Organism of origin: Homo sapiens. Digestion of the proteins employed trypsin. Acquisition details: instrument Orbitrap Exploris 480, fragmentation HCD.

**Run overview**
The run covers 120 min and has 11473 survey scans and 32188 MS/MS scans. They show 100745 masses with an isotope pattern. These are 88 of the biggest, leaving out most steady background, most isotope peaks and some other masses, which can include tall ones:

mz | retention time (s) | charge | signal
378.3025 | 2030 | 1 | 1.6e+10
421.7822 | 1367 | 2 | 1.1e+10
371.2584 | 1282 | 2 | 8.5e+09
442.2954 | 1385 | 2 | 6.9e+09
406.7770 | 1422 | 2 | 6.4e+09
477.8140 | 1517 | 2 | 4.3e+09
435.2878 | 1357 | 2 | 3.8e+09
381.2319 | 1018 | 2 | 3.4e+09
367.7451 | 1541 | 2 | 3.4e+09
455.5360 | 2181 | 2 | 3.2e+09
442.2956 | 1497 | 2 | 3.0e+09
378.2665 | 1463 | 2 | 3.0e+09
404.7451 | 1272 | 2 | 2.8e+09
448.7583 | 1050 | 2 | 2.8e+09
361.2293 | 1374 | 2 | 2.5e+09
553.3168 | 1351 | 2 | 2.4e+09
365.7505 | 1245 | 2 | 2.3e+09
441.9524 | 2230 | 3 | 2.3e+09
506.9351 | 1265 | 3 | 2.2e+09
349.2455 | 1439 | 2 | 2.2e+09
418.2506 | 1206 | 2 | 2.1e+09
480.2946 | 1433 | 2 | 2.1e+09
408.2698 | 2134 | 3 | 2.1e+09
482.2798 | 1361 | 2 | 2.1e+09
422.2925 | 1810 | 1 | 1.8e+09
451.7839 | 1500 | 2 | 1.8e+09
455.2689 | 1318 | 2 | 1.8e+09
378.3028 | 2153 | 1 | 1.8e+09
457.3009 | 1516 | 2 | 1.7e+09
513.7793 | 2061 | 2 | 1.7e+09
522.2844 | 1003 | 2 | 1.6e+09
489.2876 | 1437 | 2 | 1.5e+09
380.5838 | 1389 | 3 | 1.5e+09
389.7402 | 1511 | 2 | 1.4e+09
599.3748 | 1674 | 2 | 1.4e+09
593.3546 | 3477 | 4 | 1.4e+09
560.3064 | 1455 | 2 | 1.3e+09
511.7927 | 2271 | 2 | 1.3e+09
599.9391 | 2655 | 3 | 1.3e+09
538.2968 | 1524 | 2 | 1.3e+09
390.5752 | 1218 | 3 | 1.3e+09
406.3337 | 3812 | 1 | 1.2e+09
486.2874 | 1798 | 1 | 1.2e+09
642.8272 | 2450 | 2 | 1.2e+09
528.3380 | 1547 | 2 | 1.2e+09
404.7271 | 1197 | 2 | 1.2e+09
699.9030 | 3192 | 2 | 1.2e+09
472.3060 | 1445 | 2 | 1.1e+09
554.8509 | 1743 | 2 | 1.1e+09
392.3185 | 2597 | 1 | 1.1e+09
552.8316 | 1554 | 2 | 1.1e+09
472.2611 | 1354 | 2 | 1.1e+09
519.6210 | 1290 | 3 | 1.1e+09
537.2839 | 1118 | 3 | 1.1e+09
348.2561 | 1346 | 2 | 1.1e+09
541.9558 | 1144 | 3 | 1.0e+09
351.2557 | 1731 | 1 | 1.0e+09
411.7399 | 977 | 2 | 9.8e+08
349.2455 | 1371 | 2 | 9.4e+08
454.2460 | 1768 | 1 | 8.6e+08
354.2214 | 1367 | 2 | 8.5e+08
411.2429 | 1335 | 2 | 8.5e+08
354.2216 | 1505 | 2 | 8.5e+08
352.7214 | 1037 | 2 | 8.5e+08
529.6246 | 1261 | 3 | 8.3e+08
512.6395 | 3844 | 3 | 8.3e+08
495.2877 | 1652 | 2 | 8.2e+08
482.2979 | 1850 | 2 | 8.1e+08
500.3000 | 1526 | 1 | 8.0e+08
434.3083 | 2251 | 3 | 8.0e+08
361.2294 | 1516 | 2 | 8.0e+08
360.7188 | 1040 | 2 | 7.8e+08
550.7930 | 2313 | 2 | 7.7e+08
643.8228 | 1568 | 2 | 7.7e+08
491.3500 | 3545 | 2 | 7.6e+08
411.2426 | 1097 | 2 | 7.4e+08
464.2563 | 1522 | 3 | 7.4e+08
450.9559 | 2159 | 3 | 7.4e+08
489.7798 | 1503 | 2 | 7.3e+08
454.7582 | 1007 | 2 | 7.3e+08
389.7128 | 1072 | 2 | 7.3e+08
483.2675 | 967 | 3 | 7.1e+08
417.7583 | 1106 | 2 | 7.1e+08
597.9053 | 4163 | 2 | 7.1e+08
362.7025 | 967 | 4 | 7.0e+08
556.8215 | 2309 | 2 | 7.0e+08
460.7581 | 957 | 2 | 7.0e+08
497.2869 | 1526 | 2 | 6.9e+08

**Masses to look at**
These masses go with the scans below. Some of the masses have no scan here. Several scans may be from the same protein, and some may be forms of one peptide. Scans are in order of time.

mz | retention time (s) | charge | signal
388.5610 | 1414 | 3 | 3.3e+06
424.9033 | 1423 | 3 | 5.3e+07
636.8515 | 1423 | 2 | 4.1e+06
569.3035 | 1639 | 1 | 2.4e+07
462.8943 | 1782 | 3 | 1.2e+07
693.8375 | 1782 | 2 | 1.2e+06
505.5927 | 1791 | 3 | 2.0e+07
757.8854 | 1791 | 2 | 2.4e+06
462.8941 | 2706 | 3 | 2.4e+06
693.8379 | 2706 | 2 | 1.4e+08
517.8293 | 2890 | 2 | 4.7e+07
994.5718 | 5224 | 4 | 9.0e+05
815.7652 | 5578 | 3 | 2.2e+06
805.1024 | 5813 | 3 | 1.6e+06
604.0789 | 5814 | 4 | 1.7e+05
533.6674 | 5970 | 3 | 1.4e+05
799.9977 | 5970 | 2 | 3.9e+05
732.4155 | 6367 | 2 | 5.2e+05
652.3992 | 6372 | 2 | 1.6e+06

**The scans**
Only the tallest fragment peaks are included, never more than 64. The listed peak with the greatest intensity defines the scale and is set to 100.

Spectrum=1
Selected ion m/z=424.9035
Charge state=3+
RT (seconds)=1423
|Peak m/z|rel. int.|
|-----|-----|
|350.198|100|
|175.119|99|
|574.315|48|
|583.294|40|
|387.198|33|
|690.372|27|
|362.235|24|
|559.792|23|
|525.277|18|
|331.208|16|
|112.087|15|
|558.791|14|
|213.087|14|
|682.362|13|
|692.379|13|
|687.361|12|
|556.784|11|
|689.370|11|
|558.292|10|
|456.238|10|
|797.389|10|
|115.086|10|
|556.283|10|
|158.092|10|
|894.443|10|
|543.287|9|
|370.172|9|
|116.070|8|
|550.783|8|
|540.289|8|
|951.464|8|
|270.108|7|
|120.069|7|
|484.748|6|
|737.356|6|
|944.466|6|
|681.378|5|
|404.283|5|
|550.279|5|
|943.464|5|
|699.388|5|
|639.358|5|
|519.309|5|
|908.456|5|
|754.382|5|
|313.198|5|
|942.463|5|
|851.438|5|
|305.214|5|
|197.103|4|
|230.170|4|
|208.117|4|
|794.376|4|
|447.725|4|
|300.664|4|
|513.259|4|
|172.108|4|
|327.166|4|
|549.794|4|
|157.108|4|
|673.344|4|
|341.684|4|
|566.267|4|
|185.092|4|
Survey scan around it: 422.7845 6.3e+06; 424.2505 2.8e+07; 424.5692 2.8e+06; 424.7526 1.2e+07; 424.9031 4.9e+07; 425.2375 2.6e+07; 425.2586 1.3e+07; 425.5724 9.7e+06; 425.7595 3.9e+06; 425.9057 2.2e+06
Possible identities:
- [TMTpro]-GPDVGRPDR, probability 99%
Identified fragments: 175.119 = y1, 387.198 = y3, 300.664 = y5 2+, 699.388 = y6, 350.198 = y6 2+, 456.238 = y8 2+, 362.235 = b1, 574.315 = b3, 549.794 = b8 2+, 157.108 = y1-H2O, 158.092 = y1-NH3, 370.172 = y3-NH3, 583.294 = y5-NH3, 681.378 = y6-H2O, 682.362 = y6-NH3, 341.684 = y6-NH3 2+, 797.389 = y7-NH3, 894.443 = y8-NH3, 447.725 = y8-NH3 2+, 185.092 = PD-CO internal, 213.087 = PD internal, 313.198 = VGR internal, 525.277 = PDVGR internal, 112.087 = imm(R-NH3), 305.214 = tag ion

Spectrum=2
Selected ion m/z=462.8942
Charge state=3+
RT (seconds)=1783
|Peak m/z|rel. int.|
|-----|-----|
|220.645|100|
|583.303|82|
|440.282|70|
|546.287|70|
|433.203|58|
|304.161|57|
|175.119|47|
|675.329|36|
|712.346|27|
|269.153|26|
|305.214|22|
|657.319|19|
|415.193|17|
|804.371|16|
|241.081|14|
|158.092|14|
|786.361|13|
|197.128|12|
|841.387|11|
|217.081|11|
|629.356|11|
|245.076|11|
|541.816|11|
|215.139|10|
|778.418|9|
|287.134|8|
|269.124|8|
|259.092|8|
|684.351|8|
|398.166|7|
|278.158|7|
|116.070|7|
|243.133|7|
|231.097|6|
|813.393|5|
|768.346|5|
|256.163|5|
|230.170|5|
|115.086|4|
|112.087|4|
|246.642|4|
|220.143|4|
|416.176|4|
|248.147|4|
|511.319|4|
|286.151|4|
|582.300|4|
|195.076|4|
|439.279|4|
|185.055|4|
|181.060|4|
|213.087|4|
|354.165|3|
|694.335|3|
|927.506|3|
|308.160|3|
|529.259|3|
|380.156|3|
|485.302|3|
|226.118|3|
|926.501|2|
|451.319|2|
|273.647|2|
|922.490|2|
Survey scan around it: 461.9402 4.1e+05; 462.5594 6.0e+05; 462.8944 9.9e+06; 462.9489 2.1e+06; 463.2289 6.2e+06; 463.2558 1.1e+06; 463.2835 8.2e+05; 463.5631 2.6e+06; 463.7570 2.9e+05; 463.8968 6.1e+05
Possible identities:
- [TMTpro]-YDEELEER, probability 99%
Identified fragments: 175.119 = y1, 304.161 = y2, 433.203 = y3, 546.287 = y4, 273.647 = y4 2+, 675.329 = y5, 804.371 = y6, 583.303 = b2, 712.346 = b3, 841.387 = b4, 158.092 = y1-NH3, 286.151 = y2-H2O, 287.134 = y2-NH3, 415.193 = y3-H2O, 416.176 = y3-NH3, 529.259 = y4-NH3, 657.319 = y5-H2O, 786.361 = y6-H2O, 694.335 = b3-H2O, 440.282 = a1, 684.351 = a3, 813.393 = a4, 215.139 = EL-CO internal, 217.081 = DE-CO internal, 231.097 = EE-CO internal, 241.081 = EE-H2O internal, 243.133 = EL internal, 245.076 = DE internal, 259.092 = EE internal, 112.087 = imm(R-NH3), 305.214 = tag ion

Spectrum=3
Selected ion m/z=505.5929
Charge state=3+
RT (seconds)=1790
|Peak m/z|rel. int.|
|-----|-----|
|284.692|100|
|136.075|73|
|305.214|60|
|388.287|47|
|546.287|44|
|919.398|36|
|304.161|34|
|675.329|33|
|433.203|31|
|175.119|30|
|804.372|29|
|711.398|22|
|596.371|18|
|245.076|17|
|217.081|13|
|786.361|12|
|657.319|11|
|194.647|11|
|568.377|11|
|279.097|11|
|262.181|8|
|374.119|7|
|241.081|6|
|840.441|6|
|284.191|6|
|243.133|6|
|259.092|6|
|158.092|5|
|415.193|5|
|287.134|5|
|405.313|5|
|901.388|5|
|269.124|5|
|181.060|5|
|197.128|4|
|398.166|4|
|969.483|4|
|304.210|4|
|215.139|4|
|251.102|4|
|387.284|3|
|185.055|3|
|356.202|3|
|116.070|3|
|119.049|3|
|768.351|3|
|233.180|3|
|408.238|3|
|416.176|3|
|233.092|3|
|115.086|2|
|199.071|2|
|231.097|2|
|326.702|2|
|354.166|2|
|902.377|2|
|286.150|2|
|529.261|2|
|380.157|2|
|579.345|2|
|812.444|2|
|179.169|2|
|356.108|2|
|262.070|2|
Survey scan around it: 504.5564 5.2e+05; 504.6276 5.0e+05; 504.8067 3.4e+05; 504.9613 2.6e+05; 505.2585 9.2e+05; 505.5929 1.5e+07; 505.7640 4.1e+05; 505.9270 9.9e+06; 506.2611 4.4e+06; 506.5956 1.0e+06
Relative to scan 2, the neutral mass is about 128.10 Da heavier. Recurring here: scan 2's y1, y2, y3, y4, y5 and y6. Shifted by that mass: scan 2's b2 to 711.398 (b3 here), b3 to 840.441 (b4 here), b4 to 969.483 (b5 here).
Possible identities:
- K[TMTpro]YDEELEER, probability 95%
Identified fragments: 175.119 = y1, 304.161 = y2, 433.203 = y3, 546.287 = y4, 675.329 = y5, 804.372 = y6, 919.398 = y7, 596.371 = b2, 711.398 = b3, 356.202 = b3 2+, 840.441 = b4, 969.483 = b5, 158.092 = y1-NH3, 286.150 = y2-H2O, 287.134 = y2-NH3, 415.193 = y3-H2O, 416.176 = y3-NH3, 529.261 = y4-NH3, 657.319 = y5-H2O, 786.361 = y6-H2O, 901.388 = y7-H2O, 902.377 = y7-NH3, 579.345 = b2-NH3, 405.313 = a1, 568.377 = a2, 812.444 = a4, 215.139 = EL-CO internal, 217.081 = DE-CO internal, 231.097 = EE-CO internal, 241.081 = EE-H2O internal, 243.133 = EL internal, 245.076 = DE internal, 251.102 = YD-CO internal, 259.092 = EE internal, 279.097 = YD internal, 356.108 = DEE-H2O internal, 374.119 = DEE internal, 136.075 = imm(Y), 305.214 = tag ion

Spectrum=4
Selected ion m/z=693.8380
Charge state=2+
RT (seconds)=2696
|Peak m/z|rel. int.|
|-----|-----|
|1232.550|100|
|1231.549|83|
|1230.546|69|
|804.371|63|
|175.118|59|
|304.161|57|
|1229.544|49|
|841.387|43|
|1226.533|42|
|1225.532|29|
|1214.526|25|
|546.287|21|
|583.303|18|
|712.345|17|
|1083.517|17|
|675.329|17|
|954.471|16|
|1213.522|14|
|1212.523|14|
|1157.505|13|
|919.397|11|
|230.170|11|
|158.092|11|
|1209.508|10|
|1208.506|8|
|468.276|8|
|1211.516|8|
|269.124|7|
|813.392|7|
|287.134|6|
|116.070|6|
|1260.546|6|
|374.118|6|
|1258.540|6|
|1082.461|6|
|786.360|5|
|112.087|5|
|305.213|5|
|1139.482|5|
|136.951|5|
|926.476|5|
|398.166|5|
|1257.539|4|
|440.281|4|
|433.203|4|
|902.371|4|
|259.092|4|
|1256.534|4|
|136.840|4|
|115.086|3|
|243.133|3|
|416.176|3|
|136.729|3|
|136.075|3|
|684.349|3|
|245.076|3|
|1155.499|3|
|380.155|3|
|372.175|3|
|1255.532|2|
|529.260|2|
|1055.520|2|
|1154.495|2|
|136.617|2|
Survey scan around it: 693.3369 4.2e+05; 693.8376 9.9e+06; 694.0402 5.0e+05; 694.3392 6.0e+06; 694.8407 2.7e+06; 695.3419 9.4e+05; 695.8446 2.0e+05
Same neutral mass as scan 2, in a different charge state, but 15 min later. Shared peaks include scan 2's b3, b4, y1, y2, y3, y4, y5 and y6.
Possible identities:
- [TMTpro]-YDEELEER, probability 99%
Identified fragments: 175.118 = y1, 304.161 = y2, 433.203 = y3, 546.287 = y4, 675.329 = y5, 804.371 = y6, 919.397 = y7, 468.276 = b1, 583.303 = b2, 712.345 = b3, 841.387 = b4, 954.471 = b5, 1083.517 = b6, 158.092 = y1-NH3, 287.134 = y2-NH3, 416.176 = y3-NH3, 529.260 = y4-NH3, 786.360 = y6-H2O, 902.371 = y7-NH3, 440.281 = a1, 684.349 = a3, 813.392 = a4, 926.476 = a5, 1055.520 = a6, 372.175 = EEL internal, 374.118 = DEE internal, 112.087 = imm(R-NH3), 136.075 = imm(Y), 305.213 = tag ion

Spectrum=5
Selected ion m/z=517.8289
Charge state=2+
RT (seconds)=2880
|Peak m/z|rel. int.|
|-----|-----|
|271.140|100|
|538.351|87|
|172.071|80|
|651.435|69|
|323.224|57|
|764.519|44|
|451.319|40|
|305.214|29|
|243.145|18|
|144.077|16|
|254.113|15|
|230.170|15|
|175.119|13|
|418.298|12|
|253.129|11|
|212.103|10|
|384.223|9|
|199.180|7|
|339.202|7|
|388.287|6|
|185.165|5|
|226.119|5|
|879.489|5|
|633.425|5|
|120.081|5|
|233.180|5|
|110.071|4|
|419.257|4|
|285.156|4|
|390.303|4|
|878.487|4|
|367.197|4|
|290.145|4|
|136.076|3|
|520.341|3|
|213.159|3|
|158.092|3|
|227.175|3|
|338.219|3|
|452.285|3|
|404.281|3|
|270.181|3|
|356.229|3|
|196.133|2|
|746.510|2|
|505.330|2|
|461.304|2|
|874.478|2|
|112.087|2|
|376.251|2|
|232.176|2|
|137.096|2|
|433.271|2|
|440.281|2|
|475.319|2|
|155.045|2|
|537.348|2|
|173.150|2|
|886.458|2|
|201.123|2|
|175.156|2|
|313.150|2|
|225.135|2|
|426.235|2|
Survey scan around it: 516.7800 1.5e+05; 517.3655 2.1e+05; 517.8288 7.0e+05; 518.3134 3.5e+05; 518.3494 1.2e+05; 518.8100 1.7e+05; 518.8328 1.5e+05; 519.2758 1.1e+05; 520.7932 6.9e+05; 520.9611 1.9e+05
Possible identities:
- NGVILSK[TMTpro], probability 98%
Identified fragments: 451.319 = y1, 538.351 = y2, 651.435 = y3, 764.519 = y4, 172.071 = b2, 271.140 = b3, 384.223 = b4, 520.341 = y2-H2O, 633.425 = y3-H2O, 746.510 = y4-H2O, 155.045 = b2-NH3, 253.129 = b3-H2O, 254.113 = b3-NH3, 367.197 = b4-NH3, 144.077 = a2, 243.145 = a3, 356.229 = a4, 185.165 = VI-CO internal, 199.180 = IL-CO internal, 201.123 = LS internal, 213.159 = VI internal, 227.175 = IL internal, 270.181 = GVI internal, 305.214 = tag ion

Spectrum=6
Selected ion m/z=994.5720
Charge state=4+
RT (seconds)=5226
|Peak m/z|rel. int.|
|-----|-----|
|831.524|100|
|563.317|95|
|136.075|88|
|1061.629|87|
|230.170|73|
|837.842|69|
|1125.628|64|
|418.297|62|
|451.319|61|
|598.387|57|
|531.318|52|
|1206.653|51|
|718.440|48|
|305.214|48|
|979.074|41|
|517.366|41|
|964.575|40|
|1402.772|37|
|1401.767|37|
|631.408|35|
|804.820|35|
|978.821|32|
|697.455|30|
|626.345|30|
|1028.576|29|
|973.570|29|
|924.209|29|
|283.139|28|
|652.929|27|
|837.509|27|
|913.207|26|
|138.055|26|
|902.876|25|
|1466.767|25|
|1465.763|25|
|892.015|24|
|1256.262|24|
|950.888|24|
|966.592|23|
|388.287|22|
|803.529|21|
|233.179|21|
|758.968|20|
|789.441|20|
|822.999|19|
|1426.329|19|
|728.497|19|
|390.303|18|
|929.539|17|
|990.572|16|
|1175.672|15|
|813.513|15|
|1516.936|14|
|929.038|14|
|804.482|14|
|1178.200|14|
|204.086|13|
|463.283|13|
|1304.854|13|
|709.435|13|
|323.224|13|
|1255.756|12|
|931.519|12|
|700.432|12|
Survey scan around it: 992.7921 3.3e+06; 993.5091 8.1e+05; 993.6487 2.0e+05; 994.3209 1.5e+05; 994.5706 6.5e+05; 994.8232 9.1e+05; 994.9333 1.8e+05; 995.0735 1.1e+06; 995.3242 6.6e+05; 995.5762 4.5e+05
Possible identities:
- [TMTpro]-LVNSLYPDGSK[TMTpro]PVK[TMTpro]VPENPPSM[Oxidation]VFK[TMTpro], probability 99%
Identified fragments: 451.319 = y1, 598.387 = y2, 697.455 = y3, 931.519 = y5, 1028.576 = y6, 1125.628 = y7, 563.317 = y7 2+, 1465.763 = y10, 418.297 = b1, 517.366 = b2, 631.408 = b3, 718.440 = b4, 831.524 = b5, 892.015 = b11 2+, 804.482 = b14 3+, 1255.756 = b15 2+, 837.509 = b15 3+, 950.888 = b18 3+, 964.575 = y6-CH4SO, 1061.629 = y7-CH4SO, 531.318 = y7-CH4SO 2+, 1175.672 = y8-CH4SO, 1401.767 = y10-CH4SO, 700.432 = b4-H2O, 813.513 = b5-H2O, 390.303 = a1, 803.529 = a5, 728.497 = PVK[TMTpro]V internal, 789.441 = PDGSK[TMTpro] internal, 136.075 = imm(Y), 305.214 = tag ion, 804.820 = b14 3+ isotope, 837.842 = b15 3+ isotope, 1256.262 = b15 2+ isotope, 1402.772 = y10-CH4SO isotope, 1466.767 = y10 isotope

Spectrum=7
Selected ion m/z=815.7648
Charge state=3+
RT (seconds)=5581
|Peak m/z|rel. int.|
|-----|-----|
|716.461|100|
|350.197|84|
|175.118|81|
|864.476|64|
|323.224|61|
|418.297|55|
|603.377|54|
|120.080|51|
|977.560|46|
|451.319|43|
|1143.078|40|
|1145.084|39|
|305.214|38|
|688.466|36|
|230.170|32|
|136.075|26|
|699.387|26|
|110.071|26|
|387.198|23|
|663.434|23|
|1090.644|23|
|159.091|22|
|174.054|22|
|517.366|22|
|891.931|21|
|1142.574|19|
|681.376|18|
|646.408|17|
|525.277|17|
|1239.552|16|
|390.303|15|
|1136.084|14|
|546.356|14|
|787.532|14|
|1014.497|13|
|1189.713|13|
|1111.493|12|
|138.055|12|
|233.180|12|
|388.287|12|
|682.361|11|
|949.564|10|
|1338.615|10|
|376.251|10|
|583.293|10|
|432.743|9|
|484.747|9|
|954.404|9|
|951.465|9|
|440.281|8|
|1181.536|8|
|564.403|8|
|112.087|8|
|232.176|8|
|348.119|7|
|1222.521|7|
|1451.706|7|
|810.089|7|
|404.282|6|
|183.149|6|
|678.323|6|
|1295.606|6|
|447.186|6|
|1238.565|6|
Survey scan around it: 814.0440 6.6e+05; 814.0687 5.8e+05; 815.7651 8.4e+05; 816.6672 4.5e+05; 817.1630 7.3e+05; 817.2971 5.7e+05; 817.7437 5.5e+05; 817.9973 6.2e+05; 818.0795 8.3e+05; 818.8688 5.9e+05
Relative to scan 1, this peptide measures about 1172.58 Da heavier. The peaks in common include scan 1's y1, y3, y6 and y6 2+. Shifted by that mass, divided by the ion's charge: that scan's b8 2+ to 1136.084 (b17 2+ here).
Possible identities:
- [TMTpro]-LVEW[Dioxidation]IIVQC[Carbamidomethyl]GPDVGRPDR, probability 90%
Identified fragments: 175.118 = y1, 387.198 = y3, 699.387 = y6, 350.197 = y6 2+, 484.747 = y9 2+, 678.323 = y12 2+, 1014.497 = y17 2+, 418.297 = b1, 517.366 = b2, 646.408 = b3, 864.476 = b4, 977.560 = b5, 1090.644 = b6, 1189.713 = b7, 1136.084 = b17 2+, 583.293 = y5-NH3, 681.376 = y6-H2O, 682.361 = y6-NH3, 951.465 = y9-NH3, 1111.493 = y10-NH3, 1238.565 = y11-H2O, 1239.552 = y11-NH3, 1338.615 = y12-NH3, 1451.706 = y13-NH3, 891.931 = y15-NH3 2+, 390.303 = a1, 949.564 = a5, 810.089 = precursor-NH3 3+, 348.119 = EW[Dioxidation] internal, 447.186 = VEW[Dioxidation] internal, 525.277 = PDVGR internal, 112.087 = imm(R-NH3), 159.091 = imm(W), 305.214 = tag ion

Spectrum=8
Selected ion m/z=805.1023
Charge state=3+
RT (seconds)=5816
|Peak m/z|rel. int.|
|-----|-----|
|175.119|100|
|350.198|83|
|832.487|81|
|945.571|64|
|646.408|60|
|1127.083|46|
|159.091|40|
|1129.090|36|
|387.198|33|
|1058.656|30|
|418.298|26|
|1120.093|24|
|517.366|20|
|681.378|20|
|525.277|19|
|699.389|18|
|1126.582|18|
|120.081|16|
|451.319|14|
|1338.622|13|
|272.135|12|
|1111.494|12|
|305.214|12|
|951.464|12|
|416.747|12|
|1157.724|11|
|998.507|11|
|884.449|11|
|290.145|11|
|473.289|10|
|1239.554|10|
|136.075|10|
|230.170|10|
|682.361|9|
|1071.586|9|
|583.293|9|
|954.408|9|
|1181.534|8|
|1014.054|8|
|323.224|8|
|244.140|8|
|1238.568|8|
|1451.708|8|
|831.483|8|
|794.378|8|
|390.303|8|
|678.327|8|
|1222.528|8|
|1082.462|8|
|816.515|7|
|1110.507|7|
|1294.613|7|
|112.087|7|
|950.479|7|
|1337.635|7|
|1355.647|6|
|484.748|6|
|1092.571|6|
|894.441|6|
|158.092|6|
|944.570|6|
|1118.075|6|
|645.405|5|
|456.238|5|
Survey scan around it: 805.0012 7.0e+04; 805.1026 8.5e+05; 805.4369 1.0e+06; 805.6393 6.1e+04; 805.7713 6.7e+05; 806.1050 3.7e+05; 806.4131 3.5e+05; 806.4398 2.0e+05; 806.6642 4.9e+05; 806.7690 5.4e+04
Against scan 7, the neutral mass is about 31.99 Da lighter. Recurring here: scan 7's b2, b3, y1, y3, y6, y6 2+, y9 2+ and y12 2+. Shifted by that mass, divided by the ion's charge: scan 7's b4 to 832.487, b5 to 945.571, b6 to 1058.656, b7 to 1157.724, b17 2+ to 1120.093.
Possible identities:
- [TMTpro]-LVEWIIVQC[Carbamidomethyl]GPDVGRPDR, probability 99%
Identified fragments: 175.119 = y1, 290.145 = y2, 387.198 = y3, 699.389 = y6, 350.198 = y6 2+, 456.238 = y8 2+, 484.748 = y9 2+, 1355.647 = y12, 678.327 = y12 2+, 884.449 = y15 2+, 998.507 = y17 2+, 418.298 = b1, 517.366 = b2, 646.408 = b3, 832.487 = b4, 945.571 = b5, 1058.656 = b6, 1157.724 = b7, 1014.054 = b15 2+, 1120.093 = b17 2+, 158.092 = y1-NH3, 272.135 = y2-H2O, 583.293 = y5-NH3, 681.378 = y6-H2O, 682.361 = y6-NH3, 894.441 = y8-NH3, 950.479 = y9-H2O, 951.464 = y9-NH3, 1110.507 = y10-H2O, 1111.494 = y10-NH3, 1238.568 = y11-H2O, 1239.554 = y11-NH3, 1337.635 = y12-H2O, 1338.622 = y12-NH3, 1451.708 = y13-NH3, 390.303 = a1, 525.277 = PDVGR internal, 112.087 = imm(R-NH3), 159.091 = imm(W), 305.214 = tag ion

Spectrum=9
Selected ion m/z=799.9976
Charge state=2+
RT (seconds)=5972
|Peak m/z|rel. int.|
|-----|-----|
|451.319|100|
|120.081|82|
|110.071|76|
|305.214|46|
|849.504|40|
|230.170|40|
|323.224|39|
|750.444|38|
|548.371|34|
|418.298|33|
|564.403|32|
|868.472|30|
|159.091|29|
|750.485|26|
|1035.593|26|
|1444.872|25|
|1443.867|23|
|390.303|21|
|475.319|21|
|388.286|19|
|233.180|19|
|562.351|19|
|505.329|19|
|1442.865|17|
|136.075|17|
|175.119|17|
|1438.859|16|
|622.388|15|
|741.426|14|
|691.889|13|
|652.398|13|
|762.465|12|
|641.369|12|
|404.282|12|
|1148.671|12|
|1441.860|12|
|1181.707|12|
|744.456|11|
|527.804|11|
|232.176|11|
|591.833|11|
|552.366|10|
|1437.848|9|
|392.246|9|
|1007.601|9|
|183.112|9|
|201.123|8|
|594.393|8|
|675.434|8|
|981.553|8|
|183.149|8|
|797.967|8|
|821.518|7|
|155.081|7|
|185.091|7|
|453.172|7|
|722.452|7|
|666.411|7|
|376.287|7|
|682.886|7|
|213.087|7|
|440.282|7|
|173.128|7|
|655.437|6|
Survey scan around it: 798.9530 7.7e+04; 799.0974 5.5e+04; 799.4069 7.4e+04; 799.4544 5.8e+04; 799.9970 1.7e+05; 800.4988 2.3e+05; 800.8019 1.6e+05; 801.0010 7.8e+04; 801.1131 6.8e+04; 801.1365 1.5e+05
Possible identities:
- [TMTpro]-LGFQVWLK[TMTpro], probability 99%
Identified fragments: 451.319 = y1, 564.403 = y2, 750.485 = y3, 1181.707 = y7, 418.298 = b1, 475.319 = b2, 622.388 = b3, 750.444 = b4, 1035.593 = b6, 1148.671 = b7, 390.303 = a1, 594.393 = a3, 722.452 = a4, 1007.601 = a6, 120.081 = imm(F), 159.091 = imm(W), 305.214 = tag ion

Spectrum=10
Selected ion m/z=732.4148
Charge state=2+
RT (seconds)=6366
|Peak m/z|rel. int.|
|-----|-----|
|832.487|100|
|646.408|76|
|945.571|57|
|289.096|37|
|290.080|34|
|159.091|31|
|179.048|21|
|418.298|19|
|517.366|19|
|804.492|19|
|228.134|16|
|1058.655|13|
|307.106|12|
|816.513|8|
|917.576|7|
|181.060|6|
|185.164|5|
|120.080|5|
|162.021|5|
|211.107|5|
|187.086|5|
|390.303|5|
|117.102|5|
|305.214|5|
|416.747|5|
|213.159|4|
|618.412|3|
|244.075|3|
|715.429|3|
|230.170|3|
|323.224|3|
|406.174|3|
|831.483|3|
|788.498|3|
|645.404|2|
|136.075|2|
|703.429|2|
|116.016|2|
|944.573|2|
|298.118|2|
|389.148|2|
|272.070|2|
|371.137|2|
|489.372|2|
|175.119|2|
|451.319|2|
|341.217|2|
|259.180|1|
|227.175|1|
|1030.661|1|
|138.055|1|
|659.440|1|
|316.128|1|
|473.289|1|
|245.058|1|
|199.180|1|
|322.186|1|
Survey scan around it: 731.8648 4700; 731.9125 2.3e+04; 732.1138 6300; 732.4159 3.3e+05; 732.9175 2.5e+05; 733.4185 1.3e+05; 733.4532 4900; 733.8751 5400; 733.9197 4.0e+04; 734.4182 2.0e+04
Against scan 8, this peptide measures about 949.47 Da lighter. Shared peaks include that scan's b1, b2, b3, b4, b5 and b6. Shifted by that mass: scan 8's y12 to 406.174 (y3 here).
Possible identities:
- [TMTpro]-LVEWIIVQC[Carbamidomethyl], probability 99%
Identified fragments: 179.048 = y1, 307.106 = y2, 406.174 = y3, 418.298 = b1, 517.366 = b2, 646.408 = b3, 832.487 = b4, 945.571 = b5, 1058.655 = b6, 289.096 = y2-H2O, 290.080 = y2-NH3, 389.148 = y3-NH3, 390.303 = a1, 489.372 = a2, 618.412 = a3, 804.492 = a4, 917.576 = a5, 1030.661 = a6, 185.164 = IV-CO internal, 199.180 = II-CO internal, 213.159 = IV internal, 227.175 = II internal, 228.134 = VQ internal, 298.118 = EW-H2O internal, 316.128 = EW internal, 341.217 = IVQ internal, 159.091 = imm(W), 305.214 = tag ion

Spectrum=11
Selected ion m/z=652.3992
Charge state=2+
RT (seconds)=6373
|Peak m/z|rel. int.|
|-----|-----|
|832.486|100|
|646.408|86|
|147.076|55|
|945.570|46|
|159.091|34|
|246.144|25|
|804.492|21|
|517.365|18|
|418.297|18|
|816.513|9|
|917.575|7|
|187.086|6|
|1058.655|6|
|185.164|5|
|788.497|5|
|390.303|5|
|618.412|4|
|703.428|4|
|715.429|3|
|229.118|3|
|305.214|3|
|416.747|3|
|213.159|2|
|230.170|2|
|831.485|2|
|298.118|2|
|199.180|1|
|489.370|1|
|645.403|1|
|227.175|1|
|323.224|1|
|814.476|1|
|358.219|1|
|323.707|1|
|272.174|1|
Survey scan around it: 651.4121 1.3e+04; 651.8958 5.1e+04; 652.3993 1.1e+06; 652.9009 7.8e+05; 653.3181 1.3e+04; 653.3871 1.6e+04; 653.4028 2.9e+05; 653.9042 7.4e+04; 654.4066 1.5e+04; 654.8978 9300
Against scan 10, this peptide measures about 160.03 Da lighter. Shared peaks include that scan's b1, b2, b3, b4, b5 and b6. Shifted by that mass: scan 10's y2 to 147.076 (y1 here), y3 to 246.144 (y2 here).
Possible identities:
- [TMTpro]-LVEWIIVQ, probability 99%
Identified fragments: 147.076 = y1, 246.144 = y2, 418.297 = b1, 517.365 = b2, 646.408 = b3, 832.486 = b4, 945.570 = b5, 1058.655 = b6, 229.118 = y2-NH3, 814.476 = b4-H2O, 390.303 = a1, 489.370 = a2, 618.412 = a3, 804.492 = a4, 917.575 = a5, 185.164 = IV-CO internal, 199.180 = II-CO internal, 213.159 = IV internal, 227.175 = II internal, 159.091 = imm(W), 305.214 = tag ion

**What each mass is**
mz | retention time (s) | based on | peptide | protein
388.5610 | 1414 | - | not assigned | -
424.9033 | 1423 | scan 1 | [TMTpro]-GPDVGRPDR | TAGLN
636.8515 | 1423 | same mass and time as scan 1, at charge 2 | [TMTpro]-GPDVGRPDR | TAGLN
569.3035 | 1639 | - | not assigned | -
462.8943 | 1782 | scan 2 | [TMTpro]-YDEELEER | TAGLN
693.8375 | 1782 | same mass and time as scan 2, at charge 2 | [TMTpro]-YDEELEER | TAGLN
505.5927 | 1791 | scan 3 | K[TMTpro]YDEELEER | TAGLN
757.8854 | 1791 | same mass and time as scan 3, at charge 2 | K[TMTpro]YDEELEER | TAGLN
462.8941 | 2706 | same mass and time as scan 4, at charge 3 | [TMTpro]-YDEELEER | TAGLN
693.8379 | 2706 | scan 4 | [TMTpro]-YDEELEER | TAGLN
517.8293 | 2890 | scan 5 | NGVILSK[TMTpro] | TAGLN
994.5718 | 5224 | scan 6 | [TMTpro]-LVNSLYPDGSK[TMTpro]PVK[TMTpro]VPENPPSM[Oxidation]VFK[TMTpro] | TAGLN
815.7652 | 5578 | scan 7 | [TMTpro]-LVEW[Dioxidation]IIVQC[Carbamidomethyl]GPDVGRPDR | TAGLN
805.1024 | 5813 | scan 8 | [TMTpro]-LVEWIIVQC[Carbamidomethyl]GPDVGRPDR | TAGLN
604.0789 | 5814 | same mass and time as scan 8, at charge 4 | [TMTpro]-LVEWIIVQC[Carbamidomethyl]GPDVGRPDR | TAGLN
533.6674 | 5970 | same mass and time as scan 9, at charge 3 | [TMTpro]-LGFQVWLK[TMTpro] | TAGLN
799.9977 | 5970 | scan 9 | [TMTpro]-LGFQVWLK[TMTpro] | TAGLN
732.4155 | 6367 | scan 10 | [TMTpro]-LVEWIIVQC[Carbamidomethyl] | TAGLN
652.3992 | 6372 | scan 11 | [TMTpro]-LVEWIIVQ | TAGLN

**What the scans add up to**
- Scans 1, 2, 3, 4, 5, 6, 7, 8, 9, 10 and 11: 9 peptides of Transgelin (TAGLN, Q01995). These scans cover residues 21-47 and 50-89 of its 201 residues.